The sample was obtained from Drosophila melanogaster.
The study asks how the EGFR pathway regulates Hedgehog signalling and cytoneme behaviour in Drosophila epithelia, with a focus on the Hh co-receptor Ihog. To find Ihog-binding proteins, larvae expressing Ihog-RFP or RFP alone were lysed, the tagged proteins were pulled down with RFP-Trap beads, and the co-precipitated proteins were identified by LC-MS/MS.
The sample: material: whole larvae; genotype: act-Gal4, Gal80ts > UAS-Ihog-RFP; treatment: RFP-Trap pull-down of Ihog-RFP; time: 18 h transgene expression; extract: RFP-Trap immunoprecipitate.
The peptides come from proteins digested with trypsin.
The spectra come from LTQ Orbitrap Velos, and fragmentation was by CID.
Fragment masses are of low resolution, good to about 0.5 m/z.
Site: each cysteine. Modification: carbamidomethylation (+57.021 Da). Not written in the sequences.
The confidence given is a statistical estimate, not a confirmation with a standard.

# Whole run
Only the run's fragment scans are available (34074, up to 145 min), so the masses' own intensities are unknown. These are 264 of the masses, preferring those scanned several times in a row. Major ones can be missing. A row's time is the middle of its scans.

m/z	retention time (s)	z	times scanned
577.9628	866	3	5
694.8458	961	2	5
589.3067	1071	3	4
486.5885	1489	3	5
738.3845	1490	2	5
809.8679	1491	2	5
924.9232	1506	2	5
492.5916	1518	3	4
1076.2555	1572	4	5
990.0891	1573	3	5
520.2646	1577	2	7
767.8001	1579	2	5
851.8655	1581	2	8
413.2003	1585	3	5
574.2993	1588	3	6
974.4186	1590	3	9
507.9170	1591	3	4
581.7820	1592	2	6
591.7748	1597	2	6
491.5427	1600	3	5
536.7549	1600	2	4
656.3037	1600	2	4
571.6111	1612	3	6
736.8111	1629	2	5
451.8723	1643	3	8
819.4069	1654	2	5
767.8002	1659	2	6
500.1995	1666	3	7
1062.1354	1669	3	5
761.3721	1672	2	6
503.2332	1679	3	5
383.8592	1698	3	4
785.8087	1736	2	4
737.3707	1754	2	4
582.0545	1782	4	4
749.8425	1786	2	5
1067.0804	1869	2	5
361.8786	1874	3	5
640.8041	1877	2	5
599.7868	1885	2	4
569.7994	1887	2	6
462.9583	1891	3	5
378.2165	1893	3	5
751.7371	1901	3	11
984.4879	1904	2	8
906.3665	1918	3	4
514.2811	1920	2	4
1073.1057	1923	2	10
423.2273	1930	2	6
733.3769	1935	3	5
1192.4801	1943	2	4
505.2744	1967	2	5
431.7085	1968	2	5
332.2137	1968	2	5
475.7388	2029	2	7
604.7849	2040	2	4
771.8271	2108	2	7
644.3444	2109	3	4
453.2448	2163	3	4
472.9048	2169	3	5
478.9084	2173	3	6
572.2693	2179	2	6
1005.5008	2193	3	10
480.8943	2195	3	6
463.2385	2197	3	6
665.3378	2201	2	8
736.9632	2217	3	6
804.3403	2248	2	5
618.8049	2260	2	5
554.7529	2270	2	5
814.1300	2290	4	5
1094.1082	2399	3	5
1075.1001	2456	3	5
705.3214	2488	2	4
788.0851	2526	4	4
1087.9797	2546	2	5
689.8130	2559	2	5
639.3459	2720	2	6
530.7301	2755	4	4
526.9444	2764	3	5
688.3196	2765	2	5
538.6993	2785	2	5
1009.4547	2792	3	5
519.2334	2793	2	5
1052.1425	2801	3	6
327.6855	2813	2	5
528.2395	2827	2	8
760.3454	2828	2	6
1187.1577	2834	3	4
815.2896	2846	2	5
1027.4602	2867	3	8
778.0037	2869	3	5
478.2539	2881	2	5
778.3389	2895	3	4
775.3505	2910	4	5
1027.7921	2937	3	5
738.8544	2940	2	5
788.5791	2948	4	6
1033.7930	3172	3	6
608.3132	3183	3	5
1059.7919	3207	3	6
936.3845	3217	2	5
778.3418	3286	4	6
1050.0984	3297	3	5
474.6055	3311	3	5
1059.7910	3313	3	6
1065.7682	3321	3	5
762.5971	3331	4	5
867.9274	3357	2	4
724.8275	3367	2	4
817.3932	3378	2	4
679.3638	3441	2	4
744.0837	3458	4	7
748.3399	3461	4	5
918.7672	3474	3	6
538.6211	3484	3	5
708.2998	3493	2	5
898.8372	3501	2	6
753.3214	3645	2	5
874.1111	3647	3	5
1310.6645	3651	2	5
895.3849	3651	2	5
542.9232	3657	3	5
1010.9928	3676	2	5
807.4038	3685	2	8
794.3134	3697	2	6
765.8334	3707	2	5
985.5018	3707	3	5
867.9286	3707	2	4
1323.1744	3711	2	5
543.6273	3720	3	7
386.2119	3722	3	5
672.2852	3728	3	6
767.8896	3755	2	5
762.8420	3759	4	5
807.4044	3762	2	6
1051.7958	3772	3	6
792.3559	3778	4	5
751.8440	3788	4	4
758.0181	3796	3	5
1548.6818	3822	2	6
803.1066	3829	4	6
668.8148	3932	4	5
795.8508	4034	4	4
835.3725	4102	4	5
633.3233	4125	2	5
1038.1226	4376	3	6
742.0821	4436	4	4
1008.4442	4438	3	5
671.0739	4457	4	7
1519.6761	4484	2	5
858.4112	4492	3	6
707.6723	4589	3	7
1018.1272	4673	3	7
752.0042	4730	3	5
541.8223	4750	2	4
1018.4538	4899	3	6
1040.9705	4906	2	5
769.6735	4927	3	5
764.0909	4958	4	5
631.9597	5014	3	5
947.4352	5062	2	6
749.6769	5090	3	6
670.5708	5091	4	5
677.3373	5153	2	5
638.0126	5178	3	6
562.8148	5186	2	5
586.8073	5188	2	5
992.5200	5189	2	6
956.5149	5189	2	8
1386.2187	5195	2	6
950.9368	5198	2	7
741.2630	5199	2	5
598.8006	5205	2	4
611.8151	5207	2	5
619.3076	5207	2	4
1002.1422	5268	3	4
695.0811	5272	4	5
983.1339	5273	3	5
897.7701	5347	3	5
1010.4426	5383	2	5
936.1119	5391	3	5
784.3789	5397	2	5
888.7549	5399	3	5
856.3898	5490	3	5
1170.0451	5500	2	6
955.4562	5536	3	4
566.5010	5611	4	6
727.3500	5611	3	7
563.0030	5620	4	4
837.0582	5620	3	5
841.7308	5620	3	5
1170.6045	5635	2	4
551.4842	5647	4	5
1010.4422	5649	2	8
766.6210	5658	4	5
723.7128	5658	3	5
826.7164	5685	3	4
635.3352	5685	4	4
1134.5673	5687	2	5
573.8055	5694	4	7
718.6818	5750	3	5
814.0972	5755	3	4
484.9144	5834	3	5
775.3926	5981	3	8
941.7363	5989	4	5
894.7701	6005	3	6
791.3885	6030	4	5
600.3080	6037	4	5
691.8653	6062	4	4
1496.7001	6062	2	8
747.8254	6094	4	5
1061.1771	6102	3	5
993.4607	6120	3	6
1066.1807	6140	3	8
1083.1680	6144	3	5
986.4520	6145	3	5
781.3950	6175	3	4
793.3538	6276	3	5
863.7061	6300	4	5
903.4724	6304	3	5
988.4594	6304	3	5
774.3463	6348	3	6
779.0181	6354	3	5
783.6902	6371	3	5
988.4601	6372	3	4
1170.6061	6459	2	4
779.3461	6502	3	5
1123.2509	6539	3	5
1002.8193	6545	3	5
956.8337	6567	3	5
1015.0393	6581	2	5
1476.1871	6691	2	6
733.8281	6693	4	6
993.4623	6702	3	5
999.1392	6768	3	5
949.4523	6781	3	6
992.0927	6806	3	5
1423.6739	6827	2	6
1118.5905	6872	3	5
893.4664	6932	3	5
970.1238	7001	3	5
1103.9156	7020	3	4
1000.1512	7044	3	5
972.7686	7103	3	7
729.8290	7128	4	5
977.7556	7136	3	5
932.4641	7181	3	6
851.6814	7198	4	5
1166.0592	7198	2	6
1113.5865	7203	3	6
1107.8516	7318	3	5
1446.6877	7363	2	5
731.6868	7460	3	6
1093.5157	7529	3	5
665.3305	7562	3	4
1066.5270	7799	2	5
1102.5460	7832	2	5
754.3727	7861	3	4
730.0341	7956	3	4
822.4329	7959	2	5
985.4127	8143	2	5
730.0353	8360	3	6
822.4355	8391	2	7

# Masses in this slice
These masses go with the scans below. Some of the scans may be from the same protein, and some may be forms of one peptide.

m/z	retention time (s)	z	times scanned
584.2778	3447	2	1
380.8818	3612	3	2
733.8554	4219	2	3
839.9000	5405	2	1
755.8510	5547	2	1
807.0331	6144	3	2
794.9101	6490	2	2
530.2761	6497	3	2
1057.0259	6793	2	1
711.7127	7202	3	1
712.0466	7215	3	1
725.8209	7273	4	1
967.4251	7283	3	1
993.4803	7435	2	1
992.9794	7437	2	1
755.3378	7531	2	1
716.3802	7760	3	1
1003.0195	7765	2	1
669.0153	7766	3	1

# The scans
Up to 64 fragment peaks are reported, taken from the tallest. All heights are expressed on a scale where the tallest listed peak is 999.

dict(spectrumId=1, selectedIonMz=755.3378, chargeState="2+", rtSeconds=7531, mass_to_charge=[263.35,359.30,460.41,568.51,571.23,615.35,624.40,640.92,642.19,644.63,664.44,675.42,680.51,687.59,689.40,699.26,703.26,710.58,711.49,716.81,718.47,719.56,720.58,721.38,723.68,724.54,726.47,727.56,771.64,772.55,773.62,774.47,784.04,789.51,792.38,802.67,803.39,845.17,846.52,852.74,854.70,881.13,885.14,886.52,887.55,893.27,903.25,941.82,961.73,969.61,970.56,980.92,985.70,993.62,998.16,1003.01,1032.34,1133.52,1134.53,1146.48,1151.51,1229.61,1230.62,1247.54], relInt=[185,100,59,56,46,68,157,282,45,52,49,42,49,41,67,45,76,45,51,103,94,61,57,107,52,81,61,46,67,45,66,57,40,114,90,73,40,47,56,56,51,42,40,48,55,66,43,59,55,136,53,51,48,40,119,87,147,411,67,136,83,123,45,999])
Ions assigned:
y2 263.35
y6 664.44
y7 721.38
y8 792.38
y11 1151.51
b3 359.30
b5 571.23
b6 718.47
b7 789.51
b8 846.52
b10 1032.34
b11 1146.48
b12 1247.54
y7-H2O 703.26
y11-H2O 1133.52
b9-NH3 886.52
b12-H2O 1229.61
Candidates:
- NPFPDFAGGENTPF [almost certain, 99%]

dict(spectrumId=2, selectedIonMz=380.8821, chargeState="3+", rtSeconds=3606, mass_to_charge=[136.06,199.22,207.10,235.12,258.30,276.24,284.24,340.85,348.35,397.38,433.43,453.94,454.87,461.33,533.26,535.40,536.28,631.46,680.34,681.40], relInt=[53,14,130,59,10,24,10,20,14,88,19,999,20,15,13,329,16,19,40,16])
Ions assigned:
y2 276.24
y5 680.34
y5(2+) 340.85
y6(2+) 397.38
y7(2+) 453.94
y8(2+) 535.40
b2 235.12
b4 461.33
a2 207.10
imm. Y 136.06
y5+i 681.40
Candidates:
- AYLIFKEEK [almost certain, 99%]

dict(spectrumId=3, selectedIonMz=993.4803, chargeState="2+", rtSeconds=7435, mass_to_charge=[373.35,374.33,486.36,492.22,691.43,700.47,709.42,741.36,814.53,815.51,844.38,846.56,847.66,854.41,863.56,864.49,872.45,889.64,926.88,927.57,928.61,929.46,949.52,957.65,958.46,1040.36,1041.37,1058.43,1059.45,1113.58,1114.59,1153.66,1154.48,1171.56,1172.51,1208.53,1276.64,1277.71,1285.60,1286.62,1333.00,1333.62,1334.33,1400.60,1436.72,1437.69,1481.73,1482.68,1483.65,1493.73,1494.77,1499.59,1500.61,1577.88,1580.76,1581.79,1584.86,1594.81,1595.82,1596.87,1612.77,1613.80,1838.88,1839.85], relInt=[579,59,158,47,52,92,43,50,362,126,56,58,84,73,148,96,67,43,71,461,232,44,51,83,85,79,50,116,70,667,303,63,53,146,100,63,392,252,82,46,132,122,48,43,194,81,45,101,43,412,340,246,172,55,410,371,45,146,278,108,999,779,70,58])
Ions assigned:
y3 373.35
y4 486.36
y6 700.47
y7 814.53
y8 927.57
y9 1113.58
y10 1276.64
y11 1436.72
y12 1493.73
y13 1580.76
y14(2+) 847.66
y16(2+) 957.65
b5 492.22
b7 709.42
b8 872.45
b9 1058.43
b10 1171.56
b11 1285.60
b12 1400.60
b13 1499.59
b14 1612.77
b7-H2O 691.43
b8-H2O 854.41
b9-H2O 1040.36
b10-H2O 1153.66
b13-H2O 1481.73
b13-NH3 1482.68
b14-H2O 1594.81
b14-NH3 1595.82
a8 844.38
a14 1584.86
y3+i 374.33
y7+i 815.51
y8+i 928.61
b9-H2O+i 1041.37
b9+i 1059.45
y9+i 1114.59
b10-H2O+i 1154.48
b10+i 1172.51
y10+i 1277.71
b11+i 1286.62
y11+i 1437.69
b13-NH3+i 1483.65
y12+i 1494.77
b13+i 1500.61
y13+i 1581.79
b14-NH3+i 1596.87
b14+i 1613.80
Candidates:
- AGYLSGCYWLNDVLPEK isolated at M+1 [almost certain, 99%]

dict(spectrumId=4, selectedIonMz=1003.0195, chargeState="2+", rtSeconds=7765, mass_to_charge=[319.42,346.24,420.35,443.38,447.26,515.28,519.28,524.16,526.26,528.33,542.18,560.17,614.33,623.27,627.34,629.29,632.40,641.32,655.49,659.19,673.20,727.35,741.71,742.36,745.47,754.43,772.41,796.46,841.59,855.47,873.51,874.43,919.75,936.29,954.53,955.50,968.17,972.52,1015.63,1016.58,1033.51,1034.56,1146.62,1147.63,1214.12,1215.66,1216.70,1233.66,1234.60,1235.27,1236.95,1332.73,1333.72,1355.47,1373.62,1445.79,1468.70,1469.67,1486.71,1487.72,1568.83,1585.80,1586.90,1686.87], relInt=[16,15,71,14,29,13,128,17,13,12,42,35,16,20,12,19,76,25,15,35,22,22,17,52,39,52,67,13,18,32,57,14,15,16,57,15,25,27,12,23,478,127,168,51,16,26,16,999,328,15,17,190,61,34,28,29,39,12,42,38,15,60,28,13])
Ions assigned:
y4 420.35
y5 519.28
y6 632.40
y7 745.47
y8 873.51
y9 1033.51
y10 1146.62
y11 1233.66
y12 1332.73
y13 1445.79
b5 560.17
b6 673.20
b7 772.41
b9 972.52
b12 1373.62
b13 1486.71
b14 1585.80
b15 1686.87
y7-H2O 727.35
y8-H2O 855.47
y9-NH3 1016.58
y11-H2O 1215.66
b5-H2O 542.18
b7-H2O 754.43
b9-H2O 954.53
b13-H2O 1468.70
y8+i 874.43
b9-H2O+i 955.50
y9+i 1034.56
y10+i 1147.63
y11+i 1234.60
y12+i 1333.72
b13+i 1487.72
b14+i 1586.90
Candidates:
- ITDDDLVSICQLIVTSGR [almost certain, 99%]

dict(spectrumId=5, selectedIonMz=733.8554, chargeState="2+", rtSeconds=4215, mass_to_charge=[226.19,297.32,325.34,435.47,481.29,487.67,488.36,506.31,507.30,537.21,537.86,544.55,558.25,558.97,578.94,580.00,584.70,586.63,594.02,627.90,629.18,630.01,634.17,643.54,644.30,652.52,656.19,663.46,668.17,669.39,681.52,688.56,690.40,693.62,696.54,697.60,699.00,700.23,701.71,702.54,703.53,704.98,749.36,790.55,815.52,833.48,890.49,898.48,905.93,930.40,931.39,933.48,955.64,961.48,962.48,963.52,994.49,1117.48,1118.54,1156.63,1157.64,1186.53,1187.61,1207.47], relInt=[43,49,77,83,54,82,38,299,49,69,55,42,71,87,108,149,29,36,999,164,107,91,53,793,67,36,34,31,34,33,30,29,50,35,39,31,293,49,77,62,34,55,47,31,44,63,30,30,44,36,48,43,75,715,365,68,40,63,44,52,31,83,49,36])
Ions assigned:
y5 506.31
y9 931.39
y10 1117.48
y11(2+) 627.90
b6 833.48
b7 890.49
b8 961.48
b11 1186.53
b11(2+) 594.02
b12(2+) 643.54
y5-H2O 488.36
a8 933.48
y5+i 507.30
b8+i 962.48
y10+i 1118.54
b11+i 1187.61
Candidates:
- LVHWCHGAPGAVY [almost certain, 99%]

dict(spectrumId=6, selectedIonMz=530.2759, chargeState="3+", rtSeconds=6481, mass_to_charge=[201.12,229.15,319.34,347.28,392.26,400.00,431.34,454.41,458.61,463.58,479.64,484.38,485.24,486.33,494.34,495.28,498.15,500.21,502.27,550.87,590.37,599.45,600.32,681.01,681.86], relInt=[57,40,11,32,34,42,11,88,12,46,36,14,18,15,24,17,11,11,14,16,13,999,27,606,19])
Ions assigned:
y11(2+) 599.45
y11(3+) 400.00
y12(2+) 681.01
b2 229.15
b3 392.26
b8(2+) 463.58
a2 201.12
b8-H2O(2+) or y12(3+) 454.41
Candidates:
- DLYPALDHAASFIR [highly likely, 90%]

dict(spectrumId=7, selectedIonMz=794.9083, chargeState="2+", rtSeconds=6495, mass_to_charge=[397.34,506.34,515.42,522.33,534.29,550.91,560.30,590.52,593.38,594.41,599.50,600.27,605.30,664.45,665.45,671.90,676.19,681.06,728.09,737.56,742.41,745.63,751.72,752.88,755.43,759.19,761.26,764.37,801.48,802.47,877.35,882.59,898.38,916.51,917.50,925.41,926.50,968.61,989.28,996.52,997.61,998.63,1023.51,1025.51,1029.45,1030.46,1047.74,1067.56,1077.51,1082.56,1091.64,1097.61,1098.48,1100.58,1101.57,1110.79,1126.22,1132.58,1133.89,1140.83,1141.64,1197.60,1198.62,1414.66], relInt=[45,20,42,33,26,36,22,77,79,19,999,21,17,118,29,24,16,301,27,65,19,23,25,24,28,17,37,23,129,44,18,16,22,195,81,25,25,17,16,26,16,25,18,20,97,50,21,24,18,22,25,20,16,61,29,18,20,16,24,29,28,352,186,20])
Ions assigned:
y4 522.33
y5 593.38
y6 664.45
y7 801.48
y8 916.51
y9 1029.45
y9(2+) 515.42
y10 1100.58
y10(2+) 550.91
y11 1197.60
y11(2+) 599.50
y12(2+) 681.06
y13(2+) 737.56
b5 560.30
b8 925.41
b9 996.52
b10 1067.56
b13 1414.66
y10-H2O 1082.56
y5+i 594.41
y6+i 665.45
y7+i 802.47
y8+i 917.50
b9+i 997.61
y9+i 1030.46
y10+i 1101.57
y11+i 1198.62
Candidates:
- DLYPALDHAASFIR [almost certain, 99%]

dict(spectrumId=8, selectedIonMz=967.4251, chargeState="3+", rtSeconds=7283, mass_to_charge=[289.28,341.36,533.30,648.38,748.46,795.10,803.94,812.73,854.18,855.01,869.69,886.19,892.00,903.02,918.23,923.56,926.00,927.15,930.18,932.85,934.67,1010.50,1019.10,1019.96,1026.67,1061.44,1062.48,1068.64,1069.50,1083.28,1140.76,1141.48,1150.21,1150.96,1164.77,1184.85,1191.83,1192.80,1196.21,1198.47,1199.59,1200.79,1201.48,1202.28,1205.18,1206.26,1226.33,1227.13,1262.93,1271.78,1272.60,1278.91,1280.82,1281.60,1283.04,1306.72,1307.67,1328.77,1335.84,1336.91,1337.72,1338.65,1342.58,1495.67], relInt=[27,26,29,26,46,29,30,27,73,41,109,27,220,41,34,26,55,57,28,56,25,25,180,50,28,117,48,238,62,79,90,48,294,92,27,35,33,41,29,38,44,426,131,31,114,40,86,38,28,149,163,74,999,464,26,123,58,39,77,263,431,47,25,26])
Ions assigned:
y2 289.28
y4 533.30
y5 648.38
y9 1061.44
y10 1198.47
y12 1495.67
y13(2+) 812.73
y14(2+) 869.69
y15(2+) 926.00
y17(2+) 1019.10
y18(2+) 1068.64
y19(2+) 1150.21
y20(2+) 1200.79
y21(2+) 1280.82
y22(2+) 1336.91
y22(3+) 892.00
b3 341.36
b22(2+) 1306.72
y21-H2O(2+) 1271.78
y9+i 1062.48
Candidates:
- NLICTYVDAILEHCHPNSDDEDNR [almost certain, 99%]

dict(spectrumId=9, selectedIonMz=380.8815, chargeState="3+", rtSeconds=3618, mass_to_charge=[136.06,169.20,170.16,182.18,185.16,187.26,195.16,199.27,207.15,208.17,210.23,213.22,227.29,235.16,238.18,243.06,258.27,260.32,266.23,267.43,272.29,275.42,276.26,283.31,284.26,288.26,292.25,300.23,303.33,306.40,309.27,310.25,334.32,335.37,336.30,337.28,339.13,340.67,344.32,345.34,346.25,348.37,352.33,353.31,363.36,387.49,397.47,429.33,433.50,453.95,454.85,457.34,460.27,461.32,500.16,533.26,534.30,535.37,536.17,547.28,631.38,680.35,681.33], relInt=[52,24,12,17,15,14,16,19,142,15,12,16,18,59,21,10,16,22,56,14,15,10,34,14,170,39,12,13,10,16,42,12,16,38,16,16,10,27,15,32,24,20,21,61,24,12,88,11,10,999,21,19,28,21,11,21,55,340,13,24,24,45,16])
The same precursor as scan 2 and at about the same time. The peaks in common include scan 2's b2, y2, y5, y5(2+), y6(2+), y7(2+) and y8(2+).
Ions assigned:
y2 276.26
y4 533.26
y5 680.35
y5(2+) 340.67
y6(2+) 397.47
y7(2+) 453.95
y8(2+) 535.37
b2 235.16
a2 207.15
imm. Y 136.06
y5+i 681.33
Candidates:
- AYLIFKEEK [almost certain, 99%]

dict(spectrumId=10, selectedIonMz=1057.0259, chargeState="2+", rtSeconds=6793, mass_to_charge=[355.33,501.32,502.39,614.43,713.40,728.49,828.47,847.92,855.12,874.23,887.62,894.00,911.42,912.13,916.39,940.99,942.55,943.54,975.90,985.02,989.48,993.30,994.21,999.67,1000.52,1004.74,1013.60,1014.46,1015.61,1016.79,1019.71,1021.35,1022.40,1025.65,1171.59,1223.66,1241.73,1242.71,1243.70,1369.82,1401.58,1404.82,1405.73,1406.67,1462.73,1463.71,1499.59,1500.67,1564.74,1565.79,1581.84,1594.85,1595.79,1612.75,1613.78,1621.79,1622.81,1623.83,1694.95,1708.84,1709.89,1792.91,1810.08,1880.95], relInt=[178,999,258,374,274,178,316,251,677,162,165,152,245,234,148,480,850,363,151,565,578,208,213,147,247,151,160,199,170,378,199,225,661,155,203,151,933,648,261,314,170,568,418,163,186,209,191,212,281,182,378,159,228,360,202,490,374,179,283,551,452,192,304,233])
Ions assigned:
y4 501.32
y5 614.43
y6 713.40
y7 828.47
y8 942.55
y10 1241.73
y11 1404.82
y12 1564.74
y13 1621.79
y14 1708.84
y14(2+) 855.12
y15(2+) 911.42
y16(2+) 993.30
b10 1171.59
b13 1499.59
b14 1612.75
y10-H2O 1223.66
b14-H2O 1594.85
b14-NH3 1595.79
y4+i 502.39
y8+i 943.54
y10+i 1242.71
y11+i 1405.73
b13+i 1500.67
y12+i 1565.79
b14+i 1613.78
y13+i 1622.81
Candidates:
- AGYLSGCYWLNDVLPEKK [almost certain, 99%]

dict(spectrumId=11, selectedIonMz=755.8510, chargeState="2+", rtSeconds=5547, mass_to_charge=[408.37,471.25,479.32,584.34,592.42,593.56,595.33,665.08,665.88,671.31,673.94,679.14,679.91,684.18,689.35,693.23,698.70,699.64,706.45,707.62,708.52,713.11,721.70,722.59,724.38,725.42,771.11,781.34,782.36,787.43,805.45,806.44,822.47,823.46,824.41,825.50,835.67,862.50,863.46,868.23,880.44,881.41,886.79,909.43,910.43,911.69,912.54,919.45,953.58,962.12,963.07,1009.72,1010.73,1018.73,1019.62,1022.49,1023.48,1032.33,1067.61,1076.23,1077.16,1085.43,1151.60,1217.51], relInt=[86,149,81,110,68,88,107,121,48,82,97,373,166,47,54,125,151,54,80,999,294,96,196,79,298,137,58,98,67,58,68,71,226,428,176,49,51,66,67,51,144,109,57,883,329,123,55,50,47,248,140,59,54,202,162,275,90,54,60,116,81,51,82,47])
Ions assigned:
y3 408.37
y4 479.32
y5 592.42
y6 707.62
y7 822.47
y8 909.43
y9 1022.49
y10 1151.60
b8 919.45
b9 1032.33
b11 1217.51
y7-NH3 805.45
b4-H2O 471.25
b5-H2O 584.34
b6-H2O 671.31
b10-H2O 1085.43
y6+i 708.52
y8+i 910.43
y9+i 1023.48
Candidates:
- ETEELSDDLANFK [almost certain, 99%]

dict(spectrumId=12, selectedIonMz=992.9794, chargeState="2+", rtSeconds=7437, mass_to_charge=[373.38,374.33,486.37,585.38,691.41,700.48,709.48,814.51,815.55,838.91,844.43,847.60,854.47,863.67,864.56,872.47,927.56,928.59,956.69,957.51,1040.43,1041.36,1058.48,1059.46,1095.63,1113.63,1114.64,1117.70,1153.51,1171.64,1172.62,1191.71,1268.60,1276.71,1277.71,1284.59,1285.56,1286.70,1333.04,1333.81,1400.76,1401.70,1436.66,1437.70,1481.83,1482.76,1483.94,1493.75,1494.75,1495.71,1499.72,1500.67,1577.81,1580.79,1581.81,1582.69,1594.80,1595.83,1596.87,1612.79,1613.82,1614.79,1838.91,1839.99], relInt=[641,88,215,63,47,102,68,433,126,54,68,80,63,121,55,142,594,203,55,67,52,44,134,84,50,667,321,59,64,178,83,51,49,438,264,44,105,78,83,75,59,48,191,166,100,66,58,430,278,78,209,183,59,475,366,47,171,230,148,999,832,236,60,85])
Against scan 10, this peptide measures about 128.09 Da lighter. Shared peaks include scan 10's b10, b13 and b14. Moved by the same mass: that scan's y4 to 373.38 (y3 here), y5 to 486.37 (y4 here), y6 to 585.38 (y5 here), y7 to 700.48 (y6 here), y8 to 814.51 (y7 here).
Ions assigned:
y3 373.38
y4 486.37
y5 585.38
y6 700.48
y7 814.51
y8 927.56
y9 1113.63
y10 1276.71
y11 1436.66
y12 1493.75
y13 1580.79
y14(2+) 847.60
y16(2+) 957.51
b7 709.48
b8 872.47
b9 1058.48
b10 1171.64
b11 1285.56
b12 1400.76
b13 1499.72
b14 1612.79
y9-H2O 1095.63
y15-NH3 1839.99
b7-H2O 691.41
b8-H2O 854.47
b9-H2O 1040.43
b10-H2O 1153.51
b11-NH3 1268.60
b13-H2O 1481.83
b14-H2O 1594.80
b14-NH3 1595.83
a8 844.43
y3+i 374.33
y7+i 815.55
y8+i 928.59
b9+i 1059.46
y9+i 1114.64
b10+i 1172.62
y10+i 1277.71
b11+i 1286.70
b12+i 1401.70
y11+i 1437.70
y12+i 1494.75
b13+i 1500.67
y13+i 1581.81
b14-NH3+i 1596.87
b14+i 1613.82
Candidates:
- AGYLSGCYWLNDVLPEK [almost certain, 99%]

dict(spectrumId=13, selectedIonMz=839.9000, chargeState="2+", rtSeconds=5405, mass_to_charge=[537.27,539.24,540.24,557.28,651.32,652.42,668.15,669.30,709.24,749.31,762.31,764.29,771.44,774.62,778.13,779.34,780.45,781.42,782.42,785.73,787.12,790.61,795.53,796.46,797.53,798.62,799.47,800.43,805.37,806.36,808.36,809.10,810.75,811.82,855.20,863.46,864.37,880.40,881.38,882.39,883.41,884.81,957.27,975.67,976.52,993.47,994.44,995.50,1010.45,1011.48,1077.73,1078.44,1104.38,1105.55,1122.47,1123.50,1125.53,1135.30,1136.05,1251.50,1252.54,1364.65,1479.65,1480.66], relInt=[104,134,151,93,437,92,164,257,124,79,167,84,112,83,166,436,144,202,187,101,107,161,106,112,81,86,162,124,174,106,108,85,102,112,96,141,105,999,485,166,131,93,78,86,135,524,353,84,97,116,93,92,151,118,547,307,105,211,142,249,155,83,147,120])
Ions assigned:
y4 537.27
y5 651.32
y6 779.34
y7 880.40
y8 993.47
y9 1122.47
y10 1251.50
y11 1364.65
y12 1479.65
b5 557.28
b7 799.47
y6-NH3 762.31
b5-H2O 539.24
b5-NH3 540.24
b6-NH3 669.30
b7-H2O 781.42
b9-H2O 1010.45
b9-NH3 1011.48
b10-NH3 1125.53
y5+i 652.42
y6+i 780.45
y7+i 881.38
y8+i 994.44
y9+i 1123.50
y10+i 1252.54
y12+i 1480.66
Candidates:
- QADLEELTQNNFEK [almost certain, 99%]

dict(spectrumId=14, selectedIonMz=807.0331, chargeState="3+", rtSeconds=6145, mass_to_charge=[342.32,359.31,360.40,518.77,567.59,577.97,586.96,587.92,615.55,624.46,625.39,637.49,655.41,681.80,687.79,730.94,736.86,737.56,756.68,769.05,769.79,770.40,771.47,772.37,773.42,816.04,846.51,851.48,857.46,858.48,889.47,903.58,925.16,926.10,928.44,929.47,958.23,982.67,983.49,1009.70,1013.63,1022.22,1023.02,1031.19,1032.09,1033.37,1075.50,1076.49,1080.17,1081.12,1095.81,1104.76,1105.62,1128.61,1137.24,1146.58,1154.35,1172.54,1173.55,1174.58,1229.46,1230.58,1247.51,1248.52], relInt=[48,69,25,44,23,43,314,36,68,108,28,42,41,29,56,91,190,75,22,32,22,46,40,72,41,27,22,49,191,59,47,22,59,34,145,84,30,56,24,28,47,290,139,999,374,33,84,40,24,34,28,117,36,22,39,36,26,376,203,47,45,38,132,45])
Compared with scan 1, this peptide measures about 909.42 Da heavier. Shared peaks include scan 1's b3, b8, b11 and b12. Moved by the same mass: that scan's y2 to 1172.54 (y10 here).
Ions assigned:
y5 655.41
y6 770.40
y7 857.46
y8 928.44
y9 1075.50
y10 1172.54
y10(2+) 586.96
y15(2+) 816.04
y16(2+) 851.48
y19(2+) 1031.19
y20(2+) 1104.76
y20(3+) 736.86
b3 359.31
b8 846.51
b11 1146.58
b12 1247.51
b12(2+) 624.46
y19-H2O(2+) 1022.22
b7-NH3 772.37
b7-NH3+i 773.42
y7+i 858.48
y8+i 929.47
y9+i 1076.49
y10+i 1173.55
b12+i 1248.52
Candidates:
- NPFPDFAGGENTPFASDEEHIK [almost certain, 99%]

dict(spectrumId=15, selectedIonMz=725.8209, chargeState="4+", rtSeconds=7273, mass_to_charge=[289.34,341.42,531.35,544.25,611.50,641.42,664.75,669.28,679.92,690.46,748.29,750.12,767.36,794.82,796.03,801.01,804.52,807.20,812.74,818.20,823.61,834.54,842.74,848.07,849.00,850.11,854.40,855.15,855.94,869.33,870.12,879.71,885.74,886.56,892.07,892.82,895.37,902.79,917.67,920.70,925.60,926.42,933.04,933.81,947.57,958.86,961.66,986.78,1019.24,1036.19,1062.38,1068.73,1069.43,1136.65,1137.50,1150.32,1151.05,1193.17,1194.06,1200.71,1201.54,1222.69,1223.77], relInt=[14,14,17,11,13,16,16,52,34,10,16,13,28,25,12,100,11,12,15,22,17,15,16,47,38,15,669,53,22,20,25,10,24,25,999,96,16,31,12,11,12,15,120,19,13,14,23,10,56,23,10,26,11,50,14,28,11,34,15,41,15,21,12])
Same neutral mass as scan 8, in a different charge state and at about the same time. Recurring here: that scan's y17(2+), y18(2+), y19(2+), y20(2+) and y22(3+).
Ions assigned:
y17(2+) 1019.24
y18(2+) 1068.73
y19(2+) 1150.32
y20(2+) 1200.71
y20(3+) 801.01
y21(3+) 854.40
y22(3+) 892.07
Candidates:
- NLICTYVDAILEHCHPNSDDEDNR [almost certain, 99%]

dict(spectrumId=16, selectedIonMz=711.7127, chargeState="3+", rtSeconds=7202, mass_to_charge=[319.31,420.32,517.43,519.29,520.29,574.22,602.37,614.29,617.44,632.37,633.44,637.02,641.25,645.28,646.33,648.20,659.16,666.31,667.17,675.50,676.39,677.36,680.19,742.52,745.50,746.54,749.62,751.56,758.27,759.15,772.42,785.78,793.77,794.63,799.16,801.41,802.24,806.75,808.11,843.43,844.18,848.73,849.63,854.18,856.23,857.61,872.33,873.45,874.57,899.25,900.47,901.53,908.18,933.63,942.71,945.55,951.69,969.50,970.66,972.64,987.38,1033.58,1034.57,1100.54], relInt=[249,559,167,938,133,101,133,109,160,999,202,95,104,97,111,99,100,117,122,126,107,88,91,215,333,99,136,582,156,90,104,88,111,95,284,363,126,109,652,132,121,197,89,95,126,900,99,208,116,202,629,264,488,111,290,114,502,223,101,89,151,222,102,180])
Compared with scan 4, this peptide measures about 128.09 Da heavier. The peaks in common include that scan's y4, y5, y6, y7, y8 and y9. Shifted by that mass: that scan's b6 to 801.41 (b7 here), b7 to 900.47 (b8 here), b9 to 1100.54 (b10 here).
Ions assigned:
y3 319.31
y4 420.32
y5 519.29
y6 632.37
y7 745.50
y8 873.45
y9 1033.58
y9(2+) 517.43
y11(2+) 617.44
y12(2+) 667.17
b7 801.41
b8 900.47
b10 1100.54
b13(2+) 751.56
b14(2+) 808.11
b15(2+) 857.61
b16(2+) 908.18
b17(2+) 951.69
b9-H2O 969.50
b13-H2O(2+) 742.52
y5+i 520.29
y6+i 633.44
y7+i 746.54
b7+i 802.24
y8+i 874.57
b8+i 901.53
b9-H2O+i 970.66
y9+i 1034.57
Candidates:
- KITDDDLVSICQLIVTSGR [almost certain, 99%]

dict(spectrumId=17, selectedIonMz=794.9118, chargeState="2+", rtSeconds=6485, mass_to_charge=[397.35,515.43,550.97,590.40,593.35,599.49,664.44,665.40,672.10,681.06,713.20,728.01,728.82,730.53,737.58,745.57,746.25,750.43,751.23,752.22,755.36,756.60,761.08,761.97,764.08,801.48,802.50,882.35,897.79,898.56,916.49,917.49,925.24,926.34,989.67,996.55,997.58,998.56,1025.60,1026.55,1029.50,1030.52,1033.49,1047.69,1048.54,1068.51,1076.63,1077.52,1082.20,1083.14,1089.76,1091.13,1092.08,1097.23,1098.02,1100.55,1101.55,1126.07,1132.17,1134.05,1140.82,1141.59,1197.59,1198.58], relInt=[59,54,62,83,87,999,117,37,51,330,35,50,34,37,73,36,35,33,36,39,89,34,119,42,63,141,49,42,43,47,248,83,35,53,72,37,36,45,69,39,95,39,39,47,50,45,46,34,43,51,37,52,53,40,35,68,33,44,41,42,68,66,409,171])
Same precursor as scan 7 and at about the same time. The peaks in common include that scan's y6, y7, y8, y9, y10, y11, y11(2+) and y12(2+).
Ions assigned:
y5 593.35
y6 664.44
y7 801.48
y8 916.49
y9 1029.50
y10 1100.55
y11 1197.59
y11(2+) 599.49
y12(2+) 681.06
b9 996.55
y8-H2O 898.56
y11-H2O(2+) 590.40
y6+i 665.40
y7+i 802.50
y8+i 917.49
y9+i 1030.52
y10+i 1101.55
y11+i 1198.58
Candidates:
- DLYPALDHAASFIR [almost certain, 99%]

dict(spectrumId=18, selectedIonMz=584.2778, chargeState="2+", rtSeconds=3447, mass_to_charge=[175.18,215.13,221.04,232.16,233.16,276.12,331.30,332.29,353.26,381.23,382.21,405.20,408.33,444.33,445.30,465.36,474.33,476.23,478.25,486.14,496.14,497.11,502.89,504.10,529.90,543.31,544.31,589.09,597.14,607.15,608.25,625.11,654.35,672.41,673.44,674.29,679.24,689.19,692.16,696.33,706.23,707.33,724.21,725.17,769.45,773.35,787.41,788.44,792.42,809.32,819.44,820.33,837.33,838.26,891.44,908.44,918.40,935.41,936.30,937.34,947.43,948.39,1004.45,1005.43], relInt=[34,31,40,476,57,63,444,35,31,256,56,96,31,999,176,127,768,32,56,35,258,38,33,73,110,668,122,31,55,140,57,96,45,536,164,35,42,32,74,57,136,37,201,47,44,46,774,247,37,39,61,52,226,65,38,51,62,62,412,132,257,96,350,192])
Ions assigned:
y1 175.18
y2 232.16
y3 331.30
y4 444.33
y5 543.31
y6 672.41
y7 787.41
y8 947.43
y8(2+) 474.33
y9 1004.45
y9(2+) 502.89
b2 221.04
b3 381.23
b4 496.14
b5 625.11
b6 724.21
b7 837.33
b8 936.30
y2-NH3 215.13
y6-H2O 654.35
y7-H2O 769.45
y8-H2O(2+) 465.36
b4-H2O 478.25
b5-H2O 607.15
b6-H2O 706.23
b7-H2O 819.44
b8-H2O 918.40
a3 353.26
a5 597.14
a7 809.32
a8 908.44
b3+i 382.21
y4+i 445.30
b4+i 497.11
y5+i 544.31
b5-H2O+i 608.25
y6+i 673.44
b6-H2O+i 707.33
b6+i 725.17
y7+i 788.44
b7+i 838.26
b8+i 937.34
y8+i 948.39
y9+i 1005.43
Candidates:
- YGCDEVLVGR [almost certain, 99%]

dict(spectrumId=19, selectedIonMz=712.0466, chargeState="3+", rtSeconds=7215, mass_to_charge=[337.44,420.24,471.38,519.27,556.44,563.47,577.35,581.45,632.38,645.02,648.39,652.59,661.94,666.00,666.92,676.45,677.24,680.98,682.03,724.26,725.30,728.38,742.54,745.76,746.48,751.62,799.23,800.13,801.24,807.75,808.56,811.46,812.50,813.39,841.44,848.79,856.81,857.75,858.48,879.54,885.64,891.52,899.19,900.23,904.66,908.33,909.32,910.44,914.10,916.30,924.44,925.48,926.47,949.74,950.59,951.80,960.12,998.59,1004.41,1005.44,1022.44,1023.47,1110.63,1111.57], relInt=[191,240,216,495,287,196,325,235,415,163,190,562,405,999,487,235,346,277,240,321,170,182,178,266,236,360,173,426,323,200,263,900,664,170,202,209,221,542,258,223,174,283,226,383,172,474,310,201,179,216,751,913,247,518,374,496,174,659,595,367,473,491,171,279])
Ions assigned:
y4 420.24
y5 519.27
y6 632.38
b13(2+) 751.62
b15(2+) 857.75
b16(2+) 908.33
b17(2+) 951.80
y7-NH3 728.38
b13-H2O(2+) 742.54
b16-H2O(2+) 899.19
Candidates:
- KITDDDLVSICQLIVTSGR isolated at M+1 [highly likely, 85%]

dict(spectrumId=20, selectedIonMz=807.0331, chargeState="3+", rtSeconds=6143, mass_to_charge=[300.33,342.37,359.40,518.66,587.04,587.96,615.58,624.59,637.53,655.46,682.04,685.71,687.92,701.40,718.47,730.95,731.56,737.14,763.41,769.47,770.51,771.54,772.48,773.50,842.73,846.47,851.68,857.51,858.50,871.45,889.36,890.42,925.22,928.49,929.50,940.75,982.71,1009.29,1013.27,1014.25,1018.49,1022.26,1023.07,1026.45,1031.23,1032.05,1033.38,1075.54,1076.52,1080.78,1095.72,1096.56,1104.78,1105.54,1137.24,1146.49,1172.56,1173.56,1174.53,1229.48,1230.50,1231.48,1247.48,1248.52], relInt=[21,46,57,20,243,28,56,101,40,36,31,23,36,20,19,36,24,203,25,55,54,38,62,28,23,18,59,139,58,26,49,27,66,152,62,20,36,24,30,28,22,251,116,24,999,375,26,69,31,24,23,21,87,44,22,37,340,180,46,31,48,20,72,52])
Same precursor as scan 14 and at about the same time. Recurring here: that scan's y7, y8, y9, y10, y10(2+), y16(2+), y19(2+) and y20(2+).
Ions assigned:
y7 857.51
y8 928.49
y9 1075.54
y10 1172.56
y10(2+) 587.04
y16(2+) 851.68
y18(2+) 982.71
y19(2+) 1031.23
y20(2+) 1104.78
b3 359.40
b6 718.47
b8 846.47
b11 1146.49
b12 1247.48
b12(2+) 624.59
b21(2+) 1137.24
y19-H2O(2+) 1022.26
y20(3+) or b14-H2O(2+) 737.14
y7+i 858.50
y8+i 929.50
y9+i 1076.52
y10+i 1173.56
b12+i 1248.52
Candidates:
- NPFPDFAGGENTPFASDEEHIK [almost certain, 99%]

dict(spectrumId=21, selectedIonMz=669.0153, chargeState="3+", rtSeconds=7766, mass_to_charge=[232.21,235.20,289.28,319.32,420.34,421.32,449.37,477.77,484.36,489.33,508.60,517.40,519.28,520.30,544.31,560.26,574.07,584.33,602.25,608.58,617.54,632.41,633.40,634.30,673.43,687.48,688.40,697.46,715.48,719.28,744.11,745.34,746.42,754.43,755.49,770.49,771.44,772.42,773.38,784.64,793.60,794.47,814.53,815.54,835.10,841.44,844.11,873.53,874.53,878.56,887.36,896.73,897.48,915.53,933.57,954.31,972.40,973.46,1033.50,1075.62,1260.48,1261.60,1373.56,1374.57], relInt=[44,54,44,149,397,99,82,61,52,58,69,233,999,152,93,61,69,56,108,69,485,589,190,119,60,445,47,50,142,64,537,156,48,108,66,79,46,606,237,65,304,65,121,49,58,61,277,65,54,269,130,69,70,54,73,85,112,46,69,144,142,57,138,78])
The same neutral mass as scan 4, in a different charge state and at about the same time. Shared peaks include scan 4's b7, b9, b12, y4, y5, y6, y8 and y9.
Ions assigned:
y2 232.21
y3 319.32
y4 420.34
y5 519.28
y6 632.41
y8 873.53
y9 1033.50
y9(2+) 517.40
y10(2+) 574.07
y11(2+) 617.54
b5 560.26
b6 673.43
b7 772.42
b9 972.40
b11 1260.48
b12 1373.56
b12(2+) 687.48
b13(2+) 744.11
b14(2+) 793.60
b15(2+) 844.11
b7-H2O 754.43
b8-H2O 841.44
b9-H2O(2+) 477.77
b14-H2O(2+) 784.64
b15-H2O(2+) 835.10
b16-H2O(2+) 878.56
y4+i 421.32
y5+i 520.30
y6+i 633.40
b7-H2O+i 755.49
b7+i 773.38
b9+i 973.46
b11+i 1261.60
b12+i 1374.57
Candidates:
- ITDDDLVSICQLIVTSGR [almost certain, 99%]

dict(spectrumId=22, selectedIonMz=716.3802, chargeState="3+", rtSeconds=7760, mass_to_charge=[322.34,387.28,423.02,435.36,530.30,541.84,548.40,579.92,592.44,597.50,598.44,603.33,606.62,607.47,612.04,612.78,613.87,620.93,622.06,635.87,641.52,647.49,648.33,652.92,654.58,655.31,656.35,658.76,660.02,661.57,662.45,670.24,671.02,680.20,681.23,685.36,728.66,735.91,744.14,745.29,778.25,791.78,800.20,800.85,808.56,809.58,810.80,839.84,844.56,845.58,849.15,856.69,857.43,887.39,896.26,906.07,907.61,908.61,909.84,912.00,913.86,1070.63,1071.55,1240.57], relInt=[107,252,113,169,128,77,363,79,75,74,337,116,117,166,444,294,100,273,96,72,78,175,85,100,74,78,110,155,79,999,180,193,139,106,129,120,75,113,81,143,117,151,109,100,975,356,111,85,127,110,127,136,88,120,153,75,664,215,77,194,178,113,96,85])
Ions assigned:
y2 322.34
y3 435.36
y4 548.40
y5 661.57
y6 808.56
y7 907.61
y8 1070.63
y12(2+) 685.36
y16(2+) 912.00
b13 1240.57
b13(2+) 620.93
b14(2+) 670.24
b15(2+) 744.14
b17(2+) 857.43
b18(2+) 913.86
b13-H2O(2+) 612.04
b12-H2O(2+) or y4-H2O 530.30
y5+i 662.45
y6+i 809.58
y7+i 908.61
y8+i 1071.55
Candidates:
- GPGICHGVAGNGYVFLLLFR [almost certain, 99%]

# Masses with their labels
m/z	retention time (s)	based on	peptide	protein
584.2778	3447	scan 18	YGCDEVLVGR	CG2061
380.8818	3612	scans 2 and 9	AYLIFKEEK	CG2061
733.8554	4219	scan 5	LVHWCHGAPGAVY	CG2061
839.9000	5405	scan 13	QADLEELTQNNFEK	FGGY carbohydrate kinase domain-containing protein (Q9VZJ8)
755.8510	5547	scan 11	ETEELSDDLANFK	CG2061
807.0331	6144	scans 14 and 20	NPFPDFAGGENTPFASDEEHIK	CG2061
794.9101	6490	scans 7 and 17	DLYPALDHAASFIR	CG2061
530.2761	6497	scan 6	DLYPALDHAASFIR	CG2061
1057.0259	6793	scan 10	AGYLSGCYWLNDVLPEKK	CG2061
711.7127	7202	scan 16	KITDDDLVSICQLIVTSGR	CG2061
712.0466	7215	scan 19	KITDDDLVSICQLIVTSGR isolated at M+1	CG2061
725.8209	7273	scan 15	NLICTYVDAILEHCHPNSDDEDNR	CG2061
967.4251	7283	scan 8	NLICTYVDAILEHCHPNSDDEDNR	CG2061
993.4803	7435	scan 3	AGYLSGCYWLNDVLPEK isolated at M+1	CG2061
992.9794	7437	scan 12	AGYLSGCYWLNDVLPEK	CG2061
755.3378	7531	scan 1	NPFPDFAGGENTPF	CG2061
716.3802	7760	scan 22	GPGICHGVAGNGYVFLLLFR	CG2061
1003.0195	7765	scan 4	ITDDDLVSICQLIVTSGR	CG2061
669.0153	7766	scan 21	ITDDDLVSICQLIVTSGR	CG2061

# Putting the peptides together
- Scans 1, 2, 3, 4, 5, 6, 7, 8, 9, 10, 11, 12, 14, 15, 16, 17, 18, 19, 20, 21 and 22: 13 peptides of LanC-like protein 3 homolog (CG2061, Q9Y0Y7). These scans cover residues 8-53, 78-91, 130-142, 156-201, 289-301, 306-314 and 335-354 of its 419 residues.